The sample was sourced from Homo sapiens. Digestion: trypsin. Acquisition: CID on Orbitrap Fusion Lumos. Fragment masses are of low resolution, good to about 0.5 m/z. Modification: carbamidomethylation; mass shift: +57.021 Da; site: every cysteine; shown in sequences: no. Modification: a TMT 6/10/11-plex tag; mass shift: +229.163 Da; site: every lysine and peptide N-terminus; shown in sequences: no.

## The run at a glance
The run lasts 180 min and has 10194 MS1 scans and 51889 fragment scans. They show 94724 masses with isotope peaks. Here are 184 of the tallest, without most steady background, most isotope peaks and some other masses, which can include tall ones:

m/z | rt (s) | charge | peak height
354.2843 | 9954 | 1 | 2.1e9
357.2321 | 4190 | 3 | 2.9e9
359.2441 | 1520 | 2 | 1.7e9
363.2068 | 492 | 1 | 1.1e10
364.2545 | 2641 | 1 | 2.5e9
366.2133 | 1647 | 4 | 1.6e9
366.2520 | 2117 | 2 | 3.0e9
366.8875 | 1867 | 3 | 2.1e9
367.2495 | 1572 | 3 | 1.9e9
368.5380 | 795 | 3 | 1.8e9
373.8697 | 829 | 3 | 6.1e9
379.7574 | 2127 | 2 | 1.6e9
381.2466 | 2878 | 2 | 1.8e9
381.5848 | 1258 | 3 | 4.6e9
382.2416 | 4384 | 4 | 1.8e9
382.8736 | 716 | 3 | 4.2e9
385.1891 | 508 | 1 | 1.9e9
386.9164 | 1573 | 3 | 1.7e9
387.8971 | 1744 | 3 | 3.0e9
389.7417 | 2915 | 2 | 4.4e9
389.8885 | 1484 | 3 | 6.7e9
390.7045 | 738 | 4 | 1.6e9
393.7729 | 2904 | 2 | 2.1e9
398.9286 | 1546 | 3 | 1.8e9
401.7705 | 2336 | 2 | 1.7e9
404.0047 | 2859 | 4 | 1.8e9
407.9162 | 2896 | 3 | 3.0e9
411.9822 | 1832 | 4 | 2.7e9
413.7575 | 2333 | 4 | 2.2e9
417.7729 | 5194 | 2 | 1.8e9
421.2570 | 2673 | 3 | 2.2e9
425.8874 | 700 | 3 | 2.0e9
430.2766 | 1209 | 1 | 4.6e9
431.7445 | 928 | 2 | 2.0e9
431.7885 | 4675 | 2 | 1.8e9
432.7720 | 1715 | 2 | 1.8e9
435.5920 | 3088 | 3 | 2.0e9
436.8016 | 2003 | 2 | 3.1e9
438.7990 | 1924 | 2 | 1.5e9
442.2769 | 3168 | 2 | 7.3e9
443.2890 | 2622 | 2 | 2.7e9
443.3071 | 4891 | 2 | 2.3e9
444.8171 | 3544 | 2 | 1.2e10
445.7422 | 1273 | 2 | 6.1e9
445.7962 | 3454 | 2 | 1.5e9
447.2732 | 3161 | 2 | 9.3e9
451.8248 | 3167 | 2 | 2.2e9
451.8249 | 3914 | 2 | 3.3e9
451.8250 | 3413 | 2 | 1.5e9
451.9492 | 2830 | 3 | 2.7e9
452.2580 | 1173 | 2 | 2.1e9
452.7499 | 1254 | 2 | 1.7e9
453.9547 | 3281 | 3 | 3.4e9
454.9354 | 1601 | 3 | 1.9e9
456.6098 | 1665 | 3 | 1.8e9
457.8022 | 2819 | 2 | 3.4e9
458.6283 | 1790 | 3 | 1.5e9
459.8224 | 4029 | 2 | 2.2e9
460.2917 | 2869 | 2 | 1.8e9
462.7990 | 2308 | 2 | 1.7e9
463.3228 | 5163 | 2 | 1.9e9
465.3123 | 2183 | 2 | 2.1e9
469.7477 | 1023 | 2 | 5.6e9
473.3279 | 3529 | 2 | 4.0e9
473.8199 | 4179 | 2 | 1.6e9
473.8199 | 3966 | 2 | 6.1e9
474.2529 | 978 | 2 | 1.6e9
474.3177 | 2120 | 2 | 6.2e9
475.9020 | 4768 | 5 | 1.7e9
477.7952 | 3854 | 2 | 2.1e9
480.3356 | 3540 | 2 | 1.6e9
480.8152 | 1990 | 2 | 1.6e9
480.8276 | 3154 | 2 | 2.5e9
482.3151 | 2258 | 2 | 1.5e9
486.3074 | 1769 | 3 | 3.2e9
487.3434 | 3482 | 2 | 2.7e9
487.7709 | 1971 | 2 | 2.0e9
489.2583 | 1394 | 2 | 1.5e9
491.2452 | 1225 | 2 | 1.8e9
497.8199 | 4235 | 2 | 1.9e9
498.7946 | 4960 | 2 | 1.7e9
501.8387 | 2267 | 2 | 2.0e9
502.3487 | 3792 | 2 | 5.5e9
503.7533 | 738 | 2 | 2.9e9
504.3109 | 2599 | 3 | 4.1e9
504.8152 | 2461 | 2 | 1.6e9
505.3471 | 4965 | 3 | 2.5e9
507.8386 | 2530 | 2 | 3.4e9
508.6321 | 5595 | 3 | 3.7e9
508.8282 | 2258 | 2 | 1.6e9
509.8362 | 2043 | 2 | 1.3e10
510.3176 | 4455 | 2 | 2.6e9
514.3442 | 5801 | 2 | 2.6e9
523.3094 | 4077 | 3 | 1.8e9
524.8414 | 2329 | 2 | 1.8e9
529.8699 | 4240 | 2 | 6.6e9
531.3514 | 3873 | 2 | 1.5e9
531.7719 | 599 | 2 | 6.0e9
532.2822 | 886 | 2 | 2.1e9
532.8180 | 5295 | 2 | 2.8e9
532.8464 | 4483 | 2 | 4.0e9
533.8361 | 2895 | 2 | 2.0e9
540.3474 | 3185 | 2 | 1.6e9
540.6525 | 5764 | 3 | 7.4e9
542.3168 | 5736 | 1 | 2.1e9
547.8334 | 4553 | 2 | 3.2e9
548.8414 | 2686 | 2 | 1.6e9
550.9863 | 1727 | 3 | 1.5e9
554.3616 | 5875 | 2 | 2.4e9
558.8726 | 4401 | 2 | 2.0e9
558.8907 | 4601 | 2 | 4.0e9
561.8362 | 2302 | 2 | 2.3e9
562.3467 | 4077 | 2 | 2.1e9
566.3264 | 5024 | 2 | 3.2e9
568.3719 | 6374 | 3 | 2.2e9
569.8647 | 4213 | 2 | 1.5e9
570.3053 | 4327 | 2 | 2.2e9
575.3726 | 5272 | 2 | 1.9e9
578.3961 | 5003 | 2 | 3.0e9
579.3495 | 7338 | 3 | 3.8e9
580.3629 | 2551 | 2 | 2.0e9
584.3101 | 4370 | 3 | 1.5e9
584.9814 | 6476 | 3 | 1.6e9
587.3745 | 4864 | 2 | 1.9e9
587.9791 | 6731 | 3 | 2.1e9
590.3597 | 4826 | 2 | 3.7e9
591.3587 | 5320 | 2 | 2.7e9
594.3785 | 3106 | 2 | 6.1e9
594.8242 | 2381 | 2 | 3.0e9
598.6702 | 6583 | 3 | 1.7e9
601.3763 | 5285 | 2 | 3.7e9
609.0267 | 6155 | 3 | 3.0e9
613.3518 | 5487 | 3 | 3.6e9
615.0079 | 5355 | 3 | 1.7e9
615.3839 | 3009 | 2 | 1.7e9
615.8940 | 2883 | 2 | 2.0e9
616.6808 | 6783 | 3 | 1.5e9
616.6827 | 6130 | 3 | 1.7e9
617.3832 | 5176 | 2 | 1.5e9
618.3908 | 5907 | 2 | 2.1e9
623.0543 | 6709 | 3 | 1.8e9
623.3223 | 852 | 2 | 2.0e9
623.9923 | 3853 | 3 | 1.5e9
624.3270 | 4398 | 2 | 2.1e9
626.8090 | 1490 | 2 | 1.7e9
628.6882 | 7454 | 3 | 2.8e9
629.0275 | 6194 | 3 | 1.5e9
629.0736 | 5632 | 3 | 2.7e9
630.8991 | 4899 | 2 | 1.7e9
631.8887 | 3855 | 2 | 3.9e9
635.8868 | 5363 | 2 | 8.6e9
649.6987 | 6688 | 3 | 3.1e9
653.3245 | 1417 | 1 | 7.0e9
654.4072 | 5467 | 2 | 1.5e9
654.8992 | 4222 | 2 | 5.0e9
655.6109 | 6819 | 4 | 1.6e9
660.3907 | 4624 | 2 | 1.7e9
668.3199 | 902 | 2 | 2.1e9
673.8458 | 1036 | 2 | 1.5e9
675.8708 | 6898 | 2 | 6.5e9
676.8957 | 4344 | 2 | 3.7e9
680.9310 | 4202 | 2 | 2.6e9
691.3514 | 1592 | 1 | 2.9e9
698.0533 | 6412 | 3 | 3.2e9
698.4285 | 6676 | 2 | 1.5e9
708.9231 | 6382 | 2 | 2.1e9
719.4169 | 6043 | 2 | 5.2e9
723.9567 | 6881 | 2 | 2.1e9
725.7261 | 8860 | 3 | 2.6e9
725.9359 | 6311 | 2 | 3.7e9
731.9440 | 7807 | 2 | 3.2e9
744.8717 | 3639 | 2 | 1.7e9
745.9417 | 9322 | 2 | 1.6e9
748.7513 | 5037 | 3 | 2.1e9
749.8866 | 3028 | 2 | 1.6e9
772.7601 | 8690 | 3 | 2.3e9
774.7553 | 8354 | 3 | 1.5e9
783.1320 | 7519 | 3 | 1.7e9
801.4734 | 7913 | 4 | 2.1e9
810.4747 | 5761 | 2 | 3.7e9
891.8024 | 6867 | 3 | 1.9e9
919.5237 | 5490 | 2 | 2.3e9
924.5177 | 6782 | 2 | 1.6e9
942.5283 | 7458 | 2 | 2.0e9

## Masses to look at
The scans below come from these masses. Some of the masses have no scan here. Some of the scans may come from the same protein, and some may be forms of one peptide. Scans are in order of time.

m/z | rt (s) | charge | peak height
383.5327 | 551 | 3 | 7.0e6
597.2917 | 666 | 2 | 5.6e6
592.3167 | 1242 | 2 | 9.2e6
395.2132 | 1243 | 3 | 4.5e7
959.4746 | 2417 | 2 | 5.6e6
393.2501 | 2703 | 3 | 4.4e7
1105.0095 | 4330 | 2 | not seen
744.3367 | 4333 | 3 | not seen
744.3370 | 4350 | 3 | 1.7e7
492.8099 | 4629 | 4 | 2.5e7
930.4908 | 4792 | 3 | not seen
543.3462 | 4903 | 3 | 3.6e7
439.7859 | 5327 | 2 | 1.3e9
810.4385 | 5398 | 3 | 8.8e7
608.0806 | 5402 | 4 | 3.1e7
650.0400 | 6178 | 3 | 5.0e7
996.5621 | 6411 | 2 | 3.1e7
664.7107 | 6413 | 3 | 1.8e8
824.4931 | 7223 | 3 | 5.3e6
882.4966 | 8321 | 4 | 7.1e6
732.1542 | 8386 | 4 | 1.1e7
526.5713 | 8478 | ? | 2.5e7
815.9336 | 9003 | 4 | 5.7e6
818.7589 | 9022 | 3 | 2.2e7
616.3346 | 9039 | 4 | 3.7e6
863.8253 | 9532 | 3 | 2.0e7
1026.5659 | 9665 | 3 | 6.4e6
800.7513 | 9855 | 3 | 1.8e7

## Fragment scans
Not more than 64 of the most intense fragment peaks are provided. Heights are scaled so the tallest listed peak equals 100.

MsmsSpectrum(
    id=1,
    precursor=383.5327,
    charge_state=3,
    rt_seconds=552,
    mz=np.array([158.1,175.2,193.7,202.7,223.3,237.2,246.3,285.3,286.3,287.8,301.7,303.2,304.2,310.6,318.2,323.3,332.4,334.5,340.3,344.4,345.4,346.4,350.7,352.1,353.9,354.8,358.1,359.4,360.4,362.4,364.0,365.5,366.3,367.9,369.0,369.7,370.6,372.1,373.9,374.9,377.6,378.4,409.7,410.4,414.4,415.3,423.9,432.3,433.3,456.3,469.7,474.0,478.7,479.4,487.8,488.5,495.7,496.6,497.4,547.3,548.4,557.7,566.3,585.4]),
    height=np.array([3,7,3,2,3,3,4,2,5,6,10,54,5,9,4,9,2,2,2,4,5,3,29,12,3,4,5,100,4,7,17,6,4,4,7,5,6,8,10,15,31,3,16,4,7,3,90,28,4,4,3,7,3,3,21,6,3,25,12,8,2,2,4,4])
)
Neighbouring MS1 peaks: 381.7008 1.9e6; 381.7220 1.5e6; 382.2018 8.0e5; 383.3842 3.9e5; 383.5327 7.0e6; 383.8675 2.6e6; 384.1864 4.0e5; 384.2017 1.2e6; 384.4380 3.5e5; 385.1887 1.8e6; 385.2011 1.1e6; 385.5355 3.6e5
Candidate sequences: {"RSEDEQR": 0.99}
Source protein: Regulator of nonsense transcripts 3A (UPF3A, Q9H1J1)
Matched peaks:
ion	m/z
y1	175.2
b3++	301.7
y2	303.2
b4++	359.4
precursor-H2O+++	377.6
b5++	423.9
y3	432.3
y3 isotope	433.3
b6++	487.8
y4	547.3
y4 isotope	548.4

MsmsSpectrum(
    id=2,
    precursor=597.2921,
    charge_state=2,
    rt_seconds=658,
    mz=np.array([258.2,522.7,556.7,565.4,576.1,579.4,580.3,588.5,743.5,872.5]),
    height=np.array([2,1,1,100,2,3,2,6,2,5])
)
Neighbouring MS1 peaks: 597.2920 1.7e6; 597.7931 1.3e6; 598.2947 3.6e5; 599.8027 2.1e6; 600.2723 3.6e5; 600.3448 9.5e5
Candidate sequences: {"QQQEEM(+15.99)R": 0.90}
Source protein: Microtubule-actin cross-linking factor 1, isoforms 1/2/3/4/5 (MACF1, Q9UPN3) (or a close relative)
Matched peaks:
ion	m/z
precursor-H2O++	588.5
b4	743.5
b5	872.5

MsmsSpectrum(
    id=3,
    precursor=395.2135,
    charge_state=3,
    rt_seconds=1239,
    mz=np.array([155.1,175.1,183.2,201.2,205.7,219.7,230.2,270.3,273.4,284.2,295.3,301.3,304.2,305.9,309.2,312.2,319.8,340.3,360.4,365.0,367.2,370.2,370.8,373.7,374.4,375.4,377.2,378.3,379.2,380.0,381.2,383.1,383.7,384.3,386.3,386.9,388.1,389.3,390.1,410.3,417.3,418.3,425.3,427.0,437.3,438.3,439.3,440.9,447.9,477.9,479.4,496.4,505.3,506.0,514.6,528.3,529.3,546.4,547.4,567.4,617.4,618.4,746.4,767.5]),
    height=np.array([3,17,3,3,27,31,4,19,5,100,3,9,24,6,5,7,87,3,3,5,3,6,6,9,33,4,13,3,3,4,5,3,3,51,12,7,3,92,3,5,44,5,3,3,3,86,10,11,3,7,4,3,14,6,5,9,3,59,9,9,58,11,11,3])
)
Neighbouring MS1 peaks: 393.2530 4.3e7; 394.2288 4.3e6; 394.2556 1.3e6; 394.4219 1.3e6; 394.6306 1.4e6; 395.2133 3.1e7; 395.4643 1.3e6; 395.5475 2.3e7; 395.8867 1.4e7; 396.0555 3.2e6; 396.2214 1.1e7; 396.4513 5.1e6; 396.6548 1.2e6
Candidate sequences: {"AHEAELER": 0.99}
Source protein: Rho GTPase-activating protein 10 (ARHGAP10, A1A4S6)
Matched peaks:
ion	m/z
y1	175.1
b2++	219.7
b3++	284.2
b1	301.3
y2	304.2
y5++	309.2
b4++	319.8
y6++	373.7
b5++	384.3
precursor-H2O+++	389.3
a2	410.3
y3	417.3
y3 isotope	418.3
b2	438.3
b2 isotope	439.3
b6++	440.9
b7++	505.3
y4-H2O	528.3
y4	546.4
y4 isotope	547.4
b3	567.4
y5	617.4
y5 isotope	618.4
y6	746.4
b5	767.5

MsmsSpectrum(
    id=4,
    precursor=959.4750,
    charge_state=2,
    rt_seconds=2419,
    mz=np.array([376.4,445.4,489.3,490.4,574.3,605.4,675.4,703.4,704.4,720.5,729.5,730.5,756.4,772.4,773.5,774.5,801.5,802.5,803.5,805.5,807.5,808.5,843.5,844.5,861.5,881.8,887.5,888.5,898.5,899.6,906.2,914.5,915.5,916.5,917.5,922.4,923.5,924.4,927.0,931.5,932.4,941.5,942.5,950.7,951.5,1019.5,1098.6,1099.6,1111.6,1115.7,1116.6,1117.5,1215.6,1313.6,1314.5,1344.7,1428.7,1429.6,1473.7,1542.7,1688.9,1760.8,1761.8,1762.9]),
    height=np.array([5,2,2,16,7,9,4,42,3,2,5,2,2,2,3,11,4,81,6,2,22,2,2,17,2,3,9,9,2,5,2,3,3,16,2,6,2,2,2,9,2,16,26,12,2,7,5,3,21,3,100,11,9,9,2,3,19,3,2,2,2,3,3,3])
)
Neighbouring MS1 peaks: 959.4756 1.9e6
Candidate sequences: {"SQEEVPPDSDDNK": 0.99}
Source protein: Inverted formin-2 (INF2, Q27J81)
Matched peaks:
ion	m/z
y1	376.4
b2	445.4
y2	490.4
b3	574.3
y3	605.4
a4	675.4
b4	703.4
b4 isotope	704.4
y4	720.5
a5	774.5
y12++	801.5
b5	802.5
b5 isotope	803.5
y5	807.5
y5 isotope	808.5
b6	899.6
y6	922.4
y6 isotope	923.5
precursor-H2O++	950.7
y7	1019.5
y8-H2O	1098.6
b8	1111.6
y8	1116.6
y8 isotope	1117.5
y9	1215.6
b10	1313.6
b10 isotope	1314.5
y10	1344.7
b11	1428.7
b11 isotope	1429.6
y11	1473.7
b12	1542.7

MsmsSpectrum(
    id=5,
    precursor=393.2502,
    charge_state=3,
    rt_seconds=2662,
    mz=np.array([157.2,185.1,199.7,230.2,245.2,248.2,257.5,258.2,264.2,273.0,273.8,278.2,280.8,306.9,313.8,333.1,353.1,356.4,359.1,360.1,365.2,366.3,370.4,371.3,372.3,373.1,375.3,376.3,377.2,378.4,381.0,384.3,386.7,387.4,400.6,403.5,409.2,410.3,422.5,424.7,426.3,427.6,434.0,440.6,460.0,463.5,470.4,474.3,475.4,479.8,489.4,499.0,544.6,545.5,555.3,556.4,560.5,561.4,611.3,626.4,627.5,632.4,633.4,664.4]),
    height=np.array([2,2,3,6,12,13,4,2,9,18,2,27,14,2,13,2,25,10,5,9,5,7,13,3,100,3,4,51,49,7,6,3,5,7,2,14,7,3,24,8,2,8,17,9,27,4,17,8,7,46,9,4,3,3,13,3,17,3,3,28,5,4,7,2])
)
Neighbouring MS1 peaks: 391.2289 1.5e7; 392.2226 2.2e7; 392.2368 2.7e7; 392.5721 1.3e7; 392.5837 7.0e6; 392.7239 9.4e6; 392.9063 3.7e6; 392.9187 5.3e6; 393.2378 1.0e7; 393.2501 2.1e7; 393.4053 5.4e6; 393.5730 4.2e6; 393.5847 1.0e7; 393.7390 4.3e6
Candidate sequences: {"IMASGIK": 0.90}
Source protein: PR domain zinc finger protein 2 (PRDM2, Q13029)
Matched peaks:
ion	m/z
y2++	245.2
y5++	353.1
y1	376.3
b2	474.3
y2	489.4
b4	632.4
y4	633.4

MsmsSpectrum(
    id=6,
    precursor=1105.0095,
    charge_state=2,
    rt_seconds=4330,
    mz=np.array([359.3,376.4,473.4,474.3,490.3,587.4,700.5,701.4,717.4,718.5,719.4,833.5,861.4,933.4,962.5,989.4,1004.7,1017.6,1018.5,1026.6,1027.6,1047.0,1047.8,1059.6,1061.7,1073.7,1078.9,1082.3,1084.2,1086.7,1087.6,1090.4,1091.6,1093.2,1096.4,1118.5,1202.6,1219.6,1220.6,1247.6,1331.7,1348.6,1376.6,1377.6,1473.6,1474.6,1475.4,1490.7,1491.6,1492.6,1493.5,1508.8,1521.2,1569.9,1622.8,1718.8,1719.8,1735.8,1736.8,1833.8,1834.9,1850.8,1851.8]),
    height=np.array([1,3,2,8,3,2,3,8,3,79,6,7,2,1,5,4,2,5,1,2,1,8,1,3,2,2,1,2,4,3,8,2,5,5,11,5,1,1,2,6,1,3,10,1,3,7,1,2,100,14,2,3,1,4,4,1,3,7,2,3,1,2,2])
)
Candidate sequences: {"EDLNCQEEEDPMNK": 0.99}
Source protein: Eukaryotic translation initiation factor 3 subunit G (EIF3G, O75821)
Matched peaks:
ion	m/z
y1	376.4
b2	474.3
y2	490.3
b3	587.4
y4-H2O	700.5
y4	718.5
y4 isotope	719.4
b5	861.4
y6	962.5
b6	989.4
y7-H2O	1073.7
y7	1091.6
precursor-H2O++	1096.4
b7	1118.5
y8-H2O	1202.6
y8	1220.6
b8	1247.6
b9	1376.6
b9 isotope	1377.6
b10-H2O	1473.6
b10-NH3	1474.6
b10-NH3 isotope	1475.4
y10-H2O	1490.7
b10	1491.6
b10 isotope	1492.6
y10	1508.8
y11	1622.8
b12	1719.8
y12	1735.8
y12 isotope	1736.8
y13	1850.8
y13 isotope	1851.8

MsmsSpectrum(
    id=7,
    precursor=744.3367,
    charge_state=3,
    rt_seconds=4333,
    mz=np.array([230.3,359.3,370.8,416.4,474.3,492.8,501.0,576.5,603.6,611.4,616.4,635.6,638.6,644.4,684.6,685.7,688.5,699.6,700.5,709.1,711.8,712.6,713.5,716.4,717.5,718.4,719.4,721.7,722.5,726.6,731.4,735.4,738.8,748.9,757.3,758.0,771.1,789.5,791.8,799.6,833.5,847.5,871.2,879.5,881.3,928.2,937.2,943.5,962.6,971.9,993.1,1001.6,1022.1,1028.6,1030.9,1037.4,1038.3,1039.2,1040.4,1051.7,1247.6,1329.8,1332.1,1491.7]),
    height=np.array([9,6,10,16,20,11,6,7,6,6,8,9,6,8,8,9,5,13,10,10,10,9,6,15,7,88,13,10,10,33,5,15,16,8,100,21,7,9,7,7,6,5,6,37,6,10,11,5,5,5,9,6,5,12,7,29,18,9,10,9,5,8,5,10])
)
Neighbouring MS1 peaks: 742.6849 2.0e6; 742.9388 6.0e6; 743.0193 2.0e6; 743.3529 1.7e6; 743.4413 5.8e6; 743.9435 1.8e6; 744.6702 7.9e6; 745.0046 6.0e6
Candidate sequences: {"EDLNCQEEEDPMNK plus a sodium ion in place of a proton (+21.982 Da), site not determined": 0.40}
Source protein: Eukaryotic translation initiation factor 3 subunit G (EIF3G, O75821), if the peptide is right
Matched peaks:
ion	m/z
b2	474.3
y6++	492.8
y9++	685.7
y4	718.4
y4 isotope	719.4
b10++	757.3
y12++	879.5
y13++	937.2
b8	1247.6

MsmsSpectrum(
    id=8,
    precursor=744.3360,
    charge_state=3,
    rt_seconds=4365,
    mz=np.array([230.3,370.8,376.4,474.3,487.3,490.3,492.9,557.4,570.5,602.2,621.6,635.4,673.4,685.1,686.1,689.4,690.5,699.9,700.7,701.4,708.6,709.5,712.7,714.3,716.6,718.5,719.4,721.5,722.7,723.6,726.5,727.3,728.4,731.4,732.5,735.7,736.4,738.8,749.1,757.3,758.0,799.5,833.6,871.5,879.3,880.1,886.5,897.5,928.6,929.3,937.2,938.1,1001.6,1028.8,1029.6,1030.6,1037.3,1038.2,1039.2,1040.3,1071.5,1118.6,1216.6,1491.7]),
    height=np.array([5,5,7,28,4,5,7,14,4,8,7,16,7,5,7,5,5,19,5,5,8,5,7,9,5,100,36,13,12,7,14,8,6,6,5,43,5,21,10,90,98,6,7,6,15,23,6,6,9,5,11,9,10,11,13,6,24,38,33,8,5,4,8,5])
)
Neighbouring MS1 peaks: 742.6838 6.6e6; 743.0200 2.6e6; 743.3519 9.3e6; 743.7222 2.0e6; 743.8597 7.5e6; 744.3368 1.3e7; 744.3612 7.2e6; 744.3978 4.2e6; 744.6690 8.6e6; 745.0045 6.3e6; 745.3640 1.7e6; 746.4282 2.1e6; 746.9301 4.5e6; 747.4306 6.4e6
Compared with scan 6, the neutral mass is about 21.98 Da heavier. The peaks in common include scan 6's b2, b7, y1, y2 and y4.
Candidate sequences: {"EDLNCQEEEDPMNK with a sodium ion in place of a proton (+21.982 Da) (unlocalised)": 0.90}
Source protein: Eukaryotic translation initiation factor 3 subunit G (EIF3G, O75821)
Matched peaks:
ion	m/z
y1	376.4
b2	474.3
y2	490.3
y6++	492.9
y7++	557.4
a4	673.4
y9++	686.1
b9++	699.9
y4	718.5
y4 isotope	719.4
precursor-H2O+++	738.8
b10++	757.3
y5	833.6
b12++	871.5
y12++	879.3
b13++	928.6
y13++	937.2
b7	1118.6

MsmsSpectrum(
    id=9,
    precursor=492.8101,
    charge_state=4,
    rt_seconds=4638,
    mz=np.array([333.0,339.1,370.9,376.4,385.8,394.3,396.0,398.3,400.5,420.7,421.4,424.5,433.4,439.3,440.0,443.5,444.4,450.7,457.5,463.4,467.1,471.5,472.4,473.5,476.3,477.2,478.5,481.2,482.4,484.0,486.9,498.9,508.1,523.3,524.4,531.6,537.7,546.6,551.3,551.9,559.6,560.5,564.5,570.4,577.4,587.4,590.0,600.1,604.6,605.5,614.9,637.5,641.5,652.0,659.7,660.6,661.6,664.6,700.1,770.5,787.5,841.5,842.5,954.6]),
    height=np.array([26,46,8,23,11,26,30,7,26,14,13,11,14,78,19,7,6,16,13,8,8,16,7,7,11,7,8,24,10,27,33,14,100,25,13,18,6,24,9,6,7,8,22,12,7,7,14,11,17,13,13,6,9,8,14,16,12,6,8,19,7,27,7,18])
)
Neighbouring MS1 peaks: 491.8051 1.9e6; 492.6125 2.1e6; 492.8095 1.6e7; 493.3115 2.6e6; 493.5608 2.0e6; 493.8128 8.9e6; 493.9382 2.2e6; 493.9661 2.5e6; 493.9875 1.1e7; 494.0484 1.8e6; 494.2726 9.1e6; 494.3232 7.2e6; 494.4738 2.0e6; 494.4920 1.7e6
Candidate sequences: {"QLVAEAIHSGKK": 0.99}
Source protein: Kanadaptin (SLC4A1AP, Q9BWU0)
Matched peaks:
ion	m/z
y1	376.4
y3++	396.0
b6++	421.4
y4++	439.3
y5++	508.1
b8++	546.6
y6++	564.5
b3	570.4
b9++	590.0
y7++	600.1
b4	641.5
y8++	664.6
y9++	700.1
b5	770.5
b6	841.5
b6 isotope	842.5
b7	954.6

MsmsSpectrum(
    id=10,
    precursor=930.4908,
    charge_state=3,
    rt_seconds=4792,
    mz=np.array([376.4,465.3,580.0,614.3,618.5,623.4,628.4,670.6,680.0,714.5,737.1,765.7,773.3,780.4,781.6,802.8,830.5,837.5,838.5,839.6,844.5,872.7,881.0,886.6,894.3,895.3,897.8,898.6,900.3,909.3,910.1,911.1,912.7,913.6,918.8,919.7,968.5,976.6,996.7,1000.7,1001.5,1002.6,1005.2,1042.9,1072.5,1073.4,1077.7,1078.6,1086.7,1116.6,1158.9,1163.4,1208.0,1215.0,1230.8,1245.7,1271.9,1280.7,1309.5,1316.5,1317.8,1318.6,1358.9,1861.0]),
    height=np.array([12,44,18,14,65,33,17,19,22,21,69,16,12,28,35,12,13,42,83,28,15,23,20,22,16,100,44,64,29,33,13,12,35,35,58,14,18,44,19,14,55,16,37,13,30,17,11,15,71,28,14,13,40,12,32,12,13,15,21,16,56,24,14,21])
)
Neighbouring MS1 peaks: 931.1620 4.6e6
Candidate sequences: {"KIGGDAGTSLNSNDYGYGGQK": 0.99}
Source protein: Far upstream element-binding protein 1 (FUBP1, Q96AE4)
Matched peaks:
ion	m/z
y1	376.4
b5++	465.3
b8++	580.0
y4	618.5
b9++	623.4
b10++	680.0
b11++	737.1
y12++	773.3
b12++	780.4
y5	781.6
b13++	837.5
y6	838.5
y6 isotope	839.6
b14++	895.3
b5-NH3	912.7
b15++	976.6
b6	1000.7
y7	1001.5
y7 isotope	1002.6
b16++	1005.2
b17-H2O++	1077.7
b17++	1086.7
y8	1116.6
b8	1158.9
b20++	1208.0
y9	1230.8
b9	1245.7
y10	1317.8
y10 isotope	1318.6
b10	1358.9
y16	1861.0

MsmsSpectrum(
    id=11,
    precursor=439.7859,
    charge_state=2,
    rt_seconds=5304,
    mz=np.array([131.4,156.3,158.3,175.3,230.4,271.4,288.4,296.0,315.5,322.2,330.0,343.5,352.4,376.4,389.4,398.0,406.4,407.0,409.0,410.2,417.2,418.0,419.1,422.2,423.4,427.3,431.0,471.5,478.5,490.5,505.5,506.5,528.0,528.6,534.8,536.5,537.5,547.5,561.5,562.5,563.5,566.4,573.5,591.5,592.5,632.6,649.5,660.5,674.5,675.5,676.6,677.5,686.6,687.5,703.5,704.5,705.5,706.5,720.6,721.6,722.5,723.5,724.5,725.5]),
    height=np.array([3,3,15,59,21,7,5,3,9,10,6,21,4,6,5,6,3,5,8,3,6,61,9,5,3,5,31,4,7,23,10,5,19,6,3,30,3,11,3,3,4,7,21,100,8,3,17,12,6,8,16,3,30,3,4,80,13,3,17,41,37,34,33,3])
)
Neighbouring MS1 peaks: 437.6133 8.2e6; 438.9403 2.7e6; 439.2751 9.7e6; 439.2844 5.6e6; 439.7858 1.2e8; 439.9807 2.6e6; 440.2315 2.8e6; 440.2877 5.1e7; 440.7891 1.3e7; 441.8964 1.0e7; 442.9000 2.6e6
Candidate sequences: not identified

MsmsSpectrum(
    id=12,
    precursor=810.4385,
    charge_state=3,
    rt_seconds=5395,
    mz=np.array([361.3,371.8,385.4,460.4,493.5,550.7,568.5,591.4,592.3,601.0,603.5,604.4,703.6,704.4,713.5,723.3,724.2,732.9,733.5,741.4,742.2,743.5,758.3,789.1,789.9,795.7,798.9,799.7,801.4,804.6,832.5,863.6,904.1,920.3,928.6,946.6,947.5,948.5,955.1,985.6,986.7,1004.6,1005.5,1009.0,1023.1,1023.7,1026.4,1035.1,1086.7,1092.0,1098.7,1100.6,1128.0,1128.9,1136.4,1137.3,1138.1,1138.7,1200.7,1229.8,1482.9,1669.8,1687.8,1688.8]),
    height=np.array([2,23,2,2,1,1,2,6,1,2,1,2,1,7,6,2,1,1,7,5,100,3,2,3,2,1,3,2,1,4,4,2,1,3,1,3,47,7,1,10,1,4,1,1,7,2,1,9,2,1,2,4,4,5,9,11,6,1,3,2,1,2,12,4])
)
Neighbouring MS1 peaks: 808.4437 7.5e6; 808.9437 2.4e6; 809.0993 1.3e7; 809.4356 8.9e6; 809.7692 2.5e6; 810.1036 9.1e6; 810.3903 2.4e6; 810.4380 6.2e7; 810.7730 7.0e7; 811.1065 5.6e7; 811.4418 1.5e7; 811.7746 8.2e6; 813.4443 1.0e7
Candidate sequences: {"MVMIQDGPQNTGADKPLR": 0.99}
Source protein: Far upstream element-binding protein 1 (FUBP1, Q96AE4)
Matched peaks:
ion	m/z
b1	361.3
y4++	371.8
y3	385.4
b2	460.4
b3	591.4
b3 isotope	592.3
b4	704.4
y11++	713.5
y12++	742.2
b5	832.5
y15++	920.3
b6	947.5
b6 isotope	948.5
y7	985.6
y7 isotope	986.7
b7	1004.6
b7 isotope	1005.5
b15++	1023.1
y17++	1035.1
y9	1200.7
y12	1482.9
b14	1687.8
b14 isotope	1688.8

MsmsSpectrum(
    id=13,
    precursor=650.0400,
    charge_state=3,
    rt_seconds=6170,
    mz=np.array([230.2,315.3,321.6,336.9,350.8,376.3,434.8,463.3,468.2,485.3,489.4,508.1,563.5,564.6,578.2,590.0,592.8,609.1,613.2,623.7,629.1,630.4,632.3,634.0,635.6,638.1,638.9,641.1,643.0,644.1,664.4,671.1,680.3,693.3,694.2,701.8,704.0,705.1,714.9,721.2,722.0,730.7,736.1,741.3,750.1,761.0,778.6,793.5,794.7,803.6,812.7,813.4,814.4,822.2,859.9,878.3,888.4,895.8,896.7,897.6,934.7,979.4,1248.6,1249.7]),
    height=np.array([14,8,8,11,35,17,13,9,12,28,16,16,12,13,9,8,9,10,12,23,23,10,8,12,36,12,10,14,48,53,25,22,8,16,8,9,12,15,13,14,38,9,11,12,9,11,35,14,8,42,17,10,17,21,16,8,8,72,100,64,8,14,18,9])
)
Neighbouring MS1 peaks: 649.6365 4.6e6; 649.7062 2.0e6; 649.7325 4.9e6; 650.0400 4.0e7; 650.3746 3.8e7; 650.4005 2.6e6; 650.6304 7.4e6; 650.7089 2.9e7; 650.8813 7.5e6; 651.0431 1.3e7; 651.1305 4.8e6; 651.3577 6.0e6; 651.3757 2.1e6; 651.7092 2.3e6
Candidate sequences: {"IKPATWETGISMR": 0.99}
Source protein: Neuropilin-1 (NRP1, O14786)
Matched peaks:
ion	m/z
a1	315.3
b2++	350.8
b4++	434.8
b5++	485.3
y5	563.5
b7-H2O++	634.0
b7++	643.0
precursor-H2O+++	644.1
y6	664.4
b9++	722.0
b10++	778.6
y7	793.5
y7 isotope	794.7
y12++	803.6
b11++	822.2
y8	979.4
y11	1248.6
y11 isotope	1249.7

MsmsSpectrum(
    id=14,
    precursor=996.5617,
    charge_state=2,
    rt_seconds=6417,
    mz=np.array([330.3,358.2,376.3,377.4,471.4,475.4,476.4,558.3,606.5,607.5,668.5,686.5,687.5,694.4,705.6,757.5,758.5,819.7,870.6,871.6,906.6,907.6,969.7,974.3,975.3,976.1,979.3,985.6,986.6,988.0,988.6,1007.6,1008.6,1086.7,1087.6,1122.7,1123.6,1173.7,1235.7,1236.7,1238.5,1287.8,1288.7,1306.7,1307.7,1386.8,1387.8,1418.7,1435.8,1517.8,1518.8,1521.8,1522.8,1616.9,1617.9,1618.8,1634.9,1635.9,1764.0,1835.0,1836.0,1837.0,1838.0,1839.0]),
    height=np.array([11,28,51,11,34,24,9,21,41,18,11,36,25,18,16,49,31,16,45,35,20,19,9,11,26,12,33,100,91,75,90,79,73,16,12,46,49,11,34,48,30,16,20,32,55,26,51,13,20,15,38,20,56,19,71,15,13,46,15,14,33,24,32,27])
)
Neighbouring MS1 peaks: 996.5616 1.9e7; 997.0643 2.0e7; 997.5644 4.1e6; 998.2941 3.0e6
Candidate sequences: {"QLSQALDTSNVMVK": 0.99}
Source protein: Inverted formin-2 (INF2, Q27J81)
Matched peaks:
ion	m/z
a1	330.3
b1	358.2
y1	376.3
y1 isotope	377.4
b2	471.4
y2	475.4
y2 isotope	476.4
b3	558.3
y3	606.5
y3 isotope	607.5
b4-H2O	668.5
b4	686.5
y4	705.6
b5	757.5
b5 isotope	758.5
y5	819.7
b6	870.6
y6	906.6
b7	985.6
precursor-H2O++	988.0
y7	1007.6
b8	1086.7
b8 isotope	1087.6
y8	1122.7
b9	1173.7
y9	1235.7
b10	1287.8
y10-H2O	1288.7
y10	1306.7
b11	1386.8
b12	1517.8
y12	1521.8
b13	1616.9
y13	1634.9

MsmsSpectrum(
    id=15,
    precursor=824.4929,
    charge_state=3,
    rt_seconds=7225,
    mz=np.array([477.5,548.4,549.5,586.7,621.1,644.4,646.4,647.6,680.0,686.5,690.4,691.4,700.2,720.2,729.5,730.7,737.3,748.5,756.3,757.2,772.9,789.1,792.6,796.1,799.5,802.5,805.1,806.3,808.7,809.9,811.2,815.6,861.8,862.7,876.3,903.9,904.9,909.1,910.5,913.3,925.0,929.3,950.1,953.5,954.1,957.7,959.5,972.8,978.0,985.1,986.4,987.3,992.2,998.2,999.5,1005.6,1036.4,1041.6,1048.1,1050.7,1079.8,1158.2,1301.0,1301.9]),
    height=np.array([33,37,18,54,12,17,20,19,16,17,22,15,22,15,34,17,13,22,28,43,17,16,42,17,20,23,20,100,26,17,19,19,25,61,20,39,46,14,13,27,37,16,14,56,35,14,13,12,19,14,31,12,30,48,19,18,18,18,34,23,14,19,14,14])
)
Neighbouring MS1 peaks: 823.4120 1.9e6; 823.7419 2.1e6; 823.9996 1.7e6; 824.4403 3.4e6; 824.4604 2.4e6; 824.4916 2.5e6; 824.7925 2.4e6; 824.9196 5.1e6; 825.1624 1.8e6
Candidate sequences: {"GDAKPEDNLLVLTVATK": 0.98}
Source protein: Procollagen-lysine,2-oxoglutarate 5-dioxygenase 1 (PLOD1, Q02809)
Matched peaks:
ion	m/z
y2	477.5
y3	548.4
b7++	586.7
y16+++	729.5
y5	748.5
b11++	806.3
y6	861.8
b12++	862.7
b13++	913.3
b15++	998.2
y10	1301.0
y10 isotope	1301.9

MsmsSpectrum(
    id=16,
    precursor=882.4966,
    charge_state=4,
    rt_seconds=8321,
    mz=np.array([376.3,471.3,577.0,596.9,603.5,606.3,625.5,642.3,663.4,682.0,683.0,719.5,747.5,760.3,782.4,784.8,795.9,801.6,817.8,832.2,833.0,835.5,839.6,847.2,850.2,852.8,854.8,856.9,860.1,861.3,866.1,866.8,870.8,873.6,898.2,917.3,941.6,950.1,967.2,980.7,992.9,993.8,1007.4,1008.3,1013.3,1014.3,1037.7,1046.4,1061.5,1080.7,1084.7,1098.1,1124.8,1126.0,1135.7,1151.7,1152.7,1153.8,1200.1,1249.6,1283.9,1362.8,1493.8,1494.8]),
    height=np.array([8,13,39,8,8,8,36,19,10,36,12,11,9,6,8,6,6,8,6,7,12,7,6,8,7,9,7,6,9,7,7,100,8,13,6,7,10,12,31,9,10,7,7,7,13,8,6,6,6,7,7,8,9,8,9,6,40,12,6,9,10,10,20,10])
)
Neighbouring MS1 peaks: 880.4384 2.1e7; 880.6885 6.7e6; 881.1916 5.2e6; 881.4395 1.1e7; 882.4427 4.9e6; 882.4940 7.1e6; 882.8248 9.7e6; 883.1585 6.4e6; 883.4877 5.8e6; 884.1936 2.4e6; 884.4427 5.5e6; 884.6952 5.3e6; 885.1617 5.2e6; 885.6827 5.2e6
Candidate sequences: unassigned

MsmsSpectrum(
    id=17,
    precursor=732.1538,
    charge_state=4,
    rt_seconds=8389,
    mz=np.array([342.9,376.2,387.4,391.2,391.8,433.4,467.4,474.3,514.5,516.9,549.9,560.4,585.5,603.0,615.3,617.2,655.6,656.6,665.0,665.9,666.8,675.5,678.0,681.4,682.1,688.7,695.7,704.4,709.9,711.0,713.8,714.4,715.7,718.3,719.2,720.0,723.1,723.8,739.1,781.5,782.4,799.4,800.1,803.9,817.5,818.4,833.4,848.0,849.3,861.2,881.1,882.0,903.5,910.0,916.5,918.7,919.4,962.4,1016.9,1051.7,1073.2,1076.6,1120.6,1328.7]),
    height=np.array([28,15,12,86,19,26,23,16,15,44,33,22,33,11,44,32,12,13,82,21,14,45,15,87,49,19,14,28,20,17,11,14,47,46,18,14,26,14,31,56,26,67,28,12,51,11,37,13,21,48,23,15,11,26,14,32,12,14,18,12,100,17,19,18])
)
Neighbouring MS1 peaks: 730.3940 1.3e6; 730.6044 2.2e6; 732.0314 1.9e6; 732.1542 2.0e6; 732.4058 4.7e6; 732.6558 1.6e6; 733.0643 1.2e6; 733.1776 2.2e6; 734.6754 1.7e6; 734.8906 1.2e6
Candidate sequences: {"VISPTGNEAMVPSVCFLIPPPNK": 0.60}
Source protein: Microtubule-actin cross-linking factor 1, isoforms 1/2/3/4/5 (MACF1, Q9UPN3), if the peptide is right
Matched peaks:
ion	m/z
y4++	342.9
y1	376.2
y5++	391.2
b11++	665.0
b12-H2O++	704.4
b12++	713.8
y5	781.5
y5 isotope	782.4
y12++	799.4
y13++	849.3
b17++	1016.9
b18++	1073.2
b11	1328.7

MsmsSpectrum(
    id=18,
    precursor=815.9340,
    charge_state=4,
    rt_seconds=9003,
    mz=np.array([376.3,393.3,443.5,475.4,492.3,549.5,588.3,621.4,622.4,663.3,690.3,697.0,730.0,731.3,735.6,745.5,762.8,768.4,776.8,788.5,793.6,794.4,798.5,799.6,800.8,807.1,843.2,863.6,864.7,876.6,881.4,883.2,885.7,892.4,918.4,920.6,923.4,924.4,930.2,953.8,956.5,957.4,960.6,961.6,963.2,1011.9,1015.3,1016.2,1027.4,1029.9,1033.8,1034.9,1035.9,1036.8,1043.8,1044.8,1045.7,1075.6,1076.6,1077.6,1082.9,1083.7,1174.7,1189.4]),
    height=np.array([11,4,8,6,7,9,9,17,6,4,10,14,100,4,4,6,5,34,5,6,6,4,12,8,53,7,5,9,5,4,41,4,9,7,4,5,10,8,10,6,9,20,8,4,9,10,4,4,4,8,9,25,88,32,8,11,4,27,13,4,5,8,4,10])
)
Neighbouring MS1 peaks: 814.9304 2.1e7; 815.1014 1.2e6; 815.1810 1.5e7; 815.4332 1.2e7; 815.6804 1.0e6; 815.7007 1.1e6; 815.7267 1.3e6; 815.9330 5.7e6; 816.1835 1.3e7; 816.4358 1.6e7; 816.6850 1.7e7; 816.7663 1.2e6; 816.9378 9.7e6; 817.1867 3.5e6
Candidate sequences: no confident match

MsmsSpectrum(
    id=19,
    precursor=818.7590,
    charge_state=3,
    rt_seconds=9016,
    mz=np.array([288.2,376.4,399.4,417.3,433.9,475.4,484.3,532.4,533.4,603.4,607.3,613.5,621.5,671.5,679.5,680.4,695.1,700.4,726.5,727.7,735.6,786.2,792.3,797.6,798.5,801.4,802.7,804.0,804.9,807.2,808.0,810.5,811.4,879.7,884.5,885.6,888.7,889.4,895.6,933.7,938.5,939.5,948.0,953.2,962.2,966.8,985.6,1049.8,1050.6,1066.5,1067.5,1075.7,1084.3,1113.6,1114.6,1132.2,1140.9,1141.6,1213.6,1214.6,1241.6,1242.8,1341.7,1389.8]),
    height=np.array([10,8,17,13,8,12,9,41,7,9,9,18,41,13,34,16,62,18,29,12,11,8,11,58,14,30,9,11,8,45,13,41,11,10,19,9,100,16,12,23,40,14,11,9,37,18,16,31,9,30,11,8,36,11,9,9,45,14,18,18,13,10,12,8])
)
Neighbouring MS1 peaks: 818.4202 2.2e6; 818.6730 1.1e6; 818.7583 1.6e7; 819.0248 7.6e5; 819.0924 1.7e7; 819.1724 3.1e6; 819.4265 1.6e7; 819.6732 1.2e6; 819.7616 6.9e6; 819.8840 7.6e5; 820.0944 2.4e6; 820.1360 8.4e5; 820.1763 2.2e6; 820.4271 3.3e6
Candidate sequences: {"LQAALASTQQFQQMFDELR": 0.99}
Source protein: Microtubule-actin cross-linking factor 1, isoforms 1/2/3/4/5 (MACF1, Q9UPN3)
Matched peaks:
ion	m/z
y2	288.2
y3-H2O or b6++	399.4
y3	417.3
y4	532.4
y4 isotope	533.4
y9++	607.3
b4	613.5
b10++	621.5
y10++	671.5
y5	679.5
y5 isotope	680.4
b11++	695.1
b5 or y11-H2O++	726.5
y11++	735.6
y12++	786.2
b6	797.6
b6 isotope	798.5
y6	810.5
y6 isotope	811.4
b14-H2O++	879.7
b7	884.5
b7 isotope	885.6
b14++	888.7
y7	938.5
y7 isotope	939.5
y16-H2O++	948.0
b15-H2O++	953.2
b15++	962.2
b8	985.6
y8	1066.5
y8 isotope	1067.5
b17++	1084.3
b9	1113.6
b9 isotope	1114.6
b18++	1140.9
y9	1213.6
y10	1341.7

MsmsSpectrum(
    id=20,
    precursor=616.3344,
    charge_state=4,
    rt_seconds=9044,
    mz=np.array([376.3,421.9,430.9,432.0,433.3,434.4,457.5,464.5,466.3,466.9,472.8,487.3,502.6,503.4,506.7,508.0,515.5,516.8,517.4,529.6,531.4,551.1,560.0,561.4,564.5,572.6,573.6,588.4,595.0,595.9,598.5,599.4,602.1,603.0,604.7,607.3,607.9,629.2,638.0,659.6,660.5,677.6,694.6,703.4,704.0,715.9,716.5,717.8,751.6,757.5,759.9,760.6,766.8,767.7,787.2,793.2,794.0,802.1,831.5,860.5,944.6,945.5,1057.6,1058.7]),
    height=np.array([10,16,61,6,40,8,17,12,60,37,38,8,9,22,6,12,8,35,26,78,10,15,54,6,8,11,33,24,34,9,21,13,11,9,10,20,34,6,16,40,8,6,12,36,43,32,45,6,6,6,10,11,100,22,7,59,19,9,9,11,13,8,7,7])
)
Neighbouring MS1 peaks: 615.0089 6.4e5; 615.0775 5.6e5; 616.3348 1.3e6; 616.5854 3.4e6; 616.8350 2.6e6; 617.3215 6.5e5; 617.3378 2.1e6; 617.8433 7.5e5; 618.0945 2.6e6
Candidate sequences: {"GTSLENLIMEITAPDSQGK": 0.99}
Source protein: Microtubule-actin cross-linking factor 1, isoforms 1/2/3/4/5 (MACF1, Q9UPN3)
Matched peaks:
ion	m/z
y1	376.3
y6++	430.9
y2	433.3
y2 isotope	434.4
y7++	466.3
y8++	516.8
y3	561.4
y9-H2O++	564.5
y9++	573.6
b4	588.4
b9++	595.0
y10++	638.0
b10++	659.6
y11++	703.4
b11++	715.9
b12-H2O++	757.5
y12++	759.9
b12++	766.8
b13-H2O++	793.2
b13++	802.1
b6	831.5
y6	860.5
b7	944.6
b7 isotope	945.5
b8	1057.6

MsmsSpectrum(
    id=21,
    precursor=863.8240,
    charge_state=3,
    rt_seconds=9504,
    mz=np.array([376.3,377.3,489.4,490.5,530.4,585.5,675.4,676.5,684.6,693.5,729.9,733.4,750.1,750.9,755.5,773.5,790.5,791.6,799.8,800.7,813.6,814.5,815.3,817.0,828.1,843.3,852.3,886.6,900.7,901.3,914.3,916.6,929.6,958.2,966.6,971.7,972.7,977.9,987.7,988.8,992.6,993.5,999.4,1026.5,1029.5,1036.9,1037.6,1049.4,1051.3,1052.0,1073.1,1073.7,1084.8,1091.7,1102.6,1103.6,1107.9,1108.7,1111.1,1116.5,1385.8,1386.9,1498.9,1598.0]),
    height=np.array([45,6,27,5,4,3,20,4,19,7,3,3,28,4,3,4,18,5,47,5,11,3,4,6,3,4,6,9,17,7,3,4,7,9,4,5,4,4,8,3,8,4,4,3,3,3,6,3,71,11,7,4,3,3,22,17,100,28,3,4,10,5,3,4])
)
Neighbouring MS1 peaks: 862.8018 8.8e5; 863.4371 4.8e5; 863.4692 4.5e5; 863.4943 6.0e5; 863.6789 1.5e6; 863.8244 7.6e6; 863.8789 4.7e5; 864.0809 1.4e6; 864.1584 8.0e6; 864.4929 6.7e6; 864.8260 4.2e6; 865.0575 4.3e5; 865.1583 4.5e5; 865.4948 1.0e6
Candidate sequences: {"ELLSTITDPSVIVMADWLK": 0.99}
Source protein: Oxysterol-binding protein-related protein 8 (OSBPL8, Q9BZF1)
Matched peaks:
ion	m/z
y1	376.3
y1 isotope	377.3
y2	489.4
y2 isotope	490.5
b3	585.5
y3	675.4
y3 isotope	676.5
b11-H2O++	684.6
b11++	693.5
b12++	750.1
b5-H2O	755.5
y4	790.5
y4 isotope	791.6
b13++	799.8
b6	886.6
b15++	900.7
b16++	958.2
b7	987.7
b7 isotope	988.8
y6	992.6
y6 isotope	993.5
b17++	1051.3
y7	1091.7
b8	1102.6
b8 isotope	1103.6
b18++	1107.9
b11	1385.8
b11 isotope	1386.9
b12	1498.9
b13	1598.0

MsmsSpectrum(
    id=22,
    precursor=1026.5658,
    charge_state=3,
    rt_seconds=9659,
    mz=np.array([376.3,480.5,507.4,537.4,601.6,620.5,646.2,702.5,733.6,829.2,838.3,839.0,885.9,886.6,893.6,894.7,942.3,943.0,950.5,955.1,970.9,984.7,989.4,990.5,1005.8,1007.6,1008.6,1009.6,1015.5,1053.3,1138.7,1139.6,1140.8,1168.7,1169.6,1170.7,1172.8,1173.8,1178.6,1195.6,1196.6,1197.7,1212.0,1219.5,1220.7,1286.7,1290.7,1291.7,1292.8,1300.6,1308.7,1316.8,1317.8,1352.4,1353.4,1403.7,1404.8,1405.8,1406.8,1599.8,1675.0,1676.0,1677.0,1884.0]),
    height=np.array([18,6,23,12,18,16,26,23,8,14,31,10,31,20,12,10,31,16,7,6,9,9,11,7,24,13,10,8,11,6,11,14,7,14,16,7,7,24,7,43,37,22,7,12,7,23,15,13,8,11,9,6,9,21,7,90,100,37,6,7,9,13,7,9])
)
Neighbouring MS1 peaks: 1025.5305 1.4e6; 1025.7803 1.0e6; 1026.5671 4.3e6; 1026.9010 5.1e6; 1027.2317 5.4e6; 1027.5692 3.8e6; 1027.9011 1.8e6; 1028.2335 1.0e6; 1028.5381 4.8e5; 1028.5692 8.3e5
Candidate sequences: {"IEQEFLTEALPVGLIGMNCILMK": 0.99}
Source protein: Ribonucleoside-diphosphate reductase subunit M2 B (RRM2B, Q7LG56)
Matched peaks:
ion	m/z
y1	376.3
y2	507.4
y3	620.5
b10++ or y10-H2O++	702.5
y4	733.6
b13++	829.2
y13++	838.3
b14++	885.9
y5	893.6
b15++	942.3
b16++	970.9
y6	1007.6
y6 isotope	1008.6
y7	1138.7
y8-NH3	1178.6
y8	1195.6
y8 isotope	1196.6
b8	1219.5
b9	1290.7
y9	1308.7
b10	1403.7
y10-NH3	1404.8
y10-NH3 isotope	1405.8
b12	1599.8
y13	1675.0

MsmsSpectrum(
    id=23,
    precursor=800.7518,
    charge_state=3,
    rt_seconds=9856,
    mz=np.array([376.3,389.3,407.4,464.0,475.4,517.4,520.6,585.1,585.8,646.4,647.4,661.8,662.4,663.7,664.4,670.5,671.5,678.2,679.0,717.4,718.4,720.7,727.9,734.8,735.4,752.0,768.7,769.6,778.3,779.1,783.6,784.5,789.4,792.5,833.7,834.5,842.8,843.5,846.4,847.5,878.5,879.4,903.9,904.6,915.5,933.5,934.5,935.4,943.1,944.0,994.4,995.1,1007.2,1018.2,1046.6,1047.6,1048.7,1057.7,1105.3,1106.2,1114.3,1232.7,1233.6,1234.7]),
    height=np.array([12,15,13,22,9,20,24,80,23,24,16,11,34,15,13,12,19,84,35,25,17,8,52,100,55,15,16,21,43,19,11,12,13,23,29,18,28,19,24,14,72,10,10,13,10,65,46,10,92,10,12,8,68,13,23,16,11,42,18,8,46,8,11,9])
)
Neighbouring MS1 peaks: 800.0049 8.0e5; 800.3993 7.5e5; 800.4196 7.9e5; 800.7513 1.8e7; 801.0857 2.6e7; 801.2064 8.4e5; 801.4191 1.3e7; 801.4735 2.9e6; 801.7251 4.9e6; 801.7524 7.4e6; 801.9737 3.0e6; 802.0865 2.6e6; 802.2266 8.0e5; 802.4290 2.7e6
Candidate sequences: {"DTVHMLLEWLSEAEQTLR": 0.99}
Source protein: Microtubule-actin cross-linking factor 1, isoforms 1/2/3/4/5 (MACF1, Q9UPN3)
Matched peaks:
ion	m/z
y3	389.3
b5++	407.4
b6++	464.0
y4	517.4
b7++	520.6
b8++	585.1
y5	646.4
b4-H2O	664.4
b9++	678.2
y6	717.4
b10++	734.8
b11++	778.3
b12++	842.8
y7	846.4
y7 isotope	847.5
y8-H2O	915.5
y8	933.5
y8 isotope	934.5
y9	1046.6
y9 isotope	1047.6
y10	1232.7

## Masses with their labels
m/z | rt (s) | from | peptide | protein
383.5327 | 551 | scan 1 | RSEDEQR | UPF3A
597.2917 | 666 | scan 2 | QQQEEM(+15.99)R | MACF1 (or a close relative)
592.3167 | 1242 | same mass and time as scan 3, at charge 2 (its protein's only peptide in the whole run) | AHEAELER | ARHGAP10 (rests on one peptide)
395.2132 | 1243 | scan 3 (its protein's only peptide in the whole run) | AHEAELER | ARHGAP10 (rests on one peptide)
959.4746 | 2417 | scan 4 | SQEEVPPDSDDNK | INF2
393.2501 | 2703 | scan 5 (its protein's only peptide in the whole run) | IMASGIK | PRDM2 (rests on one peptide)
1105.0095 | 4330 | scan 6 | EDLNCQEEEDPMNK | EIF3G
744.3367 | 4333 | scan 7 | EDLNCQEEEDPMNK plus a sodium ion in place of a proton (+21.982 Da), site not determined (only a guess) | EIF3G, if the peptide is right
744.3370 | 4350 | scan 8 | EDLNCQEEEDPMNK and a sodium ion in place of a proton (+21.982 Da), position not fixed by the fragments | EIF3G
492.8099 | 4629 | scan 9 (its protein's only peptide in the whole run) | QLVAEAIHSGKK | SLC4A1AP (rests on one peptide)
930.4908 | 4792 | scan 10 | KIGGDAGTSLNSNDYGYGGQK | FUBP1
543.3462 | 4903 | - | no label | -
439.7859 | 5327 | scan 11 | no label | -
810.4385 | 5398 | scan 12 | MVMIQDGPQNTGADKPLR | FUBP1
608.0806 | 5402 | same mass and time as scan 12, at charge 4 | MVMIQDGPQNTGADKPLR | FUBP1
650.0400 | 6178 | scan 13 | IKPATWETGISMR | NRP1
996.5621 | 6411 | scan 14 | QLSQALDTSNVMVK | INF2
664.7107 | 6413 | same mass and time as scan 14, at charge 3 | QLSQALDTSNVMVK | INF2
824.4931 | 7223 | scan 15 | GDAKPEDNLLVLTVATK | PLOD1
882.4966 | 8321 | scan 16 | no label | -
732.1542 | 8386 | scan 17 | VISPTGNEAMVPSVCFLIPPPNK (uncertain) | MACF1, if the peptide is right
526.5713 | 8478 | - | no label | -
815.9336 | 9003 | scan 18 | no label | -
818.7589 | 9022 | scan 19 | LQAALASTQQFQQMFDELR | MACF1
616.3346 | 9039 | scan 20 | GTSLENLIMEITAPDSQGK | MACF1
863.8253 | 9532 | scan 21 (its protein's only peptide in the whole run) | ELLSTITDPSVIVMADWLK | OSBPL8 (rests on one peptide)
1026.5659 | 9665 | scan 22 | IEQEFLTEALPVGLIGMNCILMK | RRM2B
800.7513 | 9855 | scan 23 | DTVHMLLEWLSEAEQTLR | MACF1

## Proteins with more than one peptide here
- Scans 2, 19, 20 and 23: 4 peptides of Microtubule-actin cross-linking factor 1, isoforms 1/2/3/4/5 (MACF1, Q9UPN3). These scans cover residues 4390-4408, 4793-4811, 5818-5824 and 6776-6793 of its 7388 residues. 1 of the peptides could also come from a close relative. Scan 17 may belong here too.
- Scans 4 and 14: 2 peptides of Inverted formin-2 (INF2, Q27J81). These scans cover residues 127-140 and 1229-1241 of its 1249 residues.
- Scans 10 and 12: 2 peptides of Far upstream element-binding protein 1 (FUBP1, Q96AE4). These scans cover residues 44-64 and 219-236 of its 644 residues.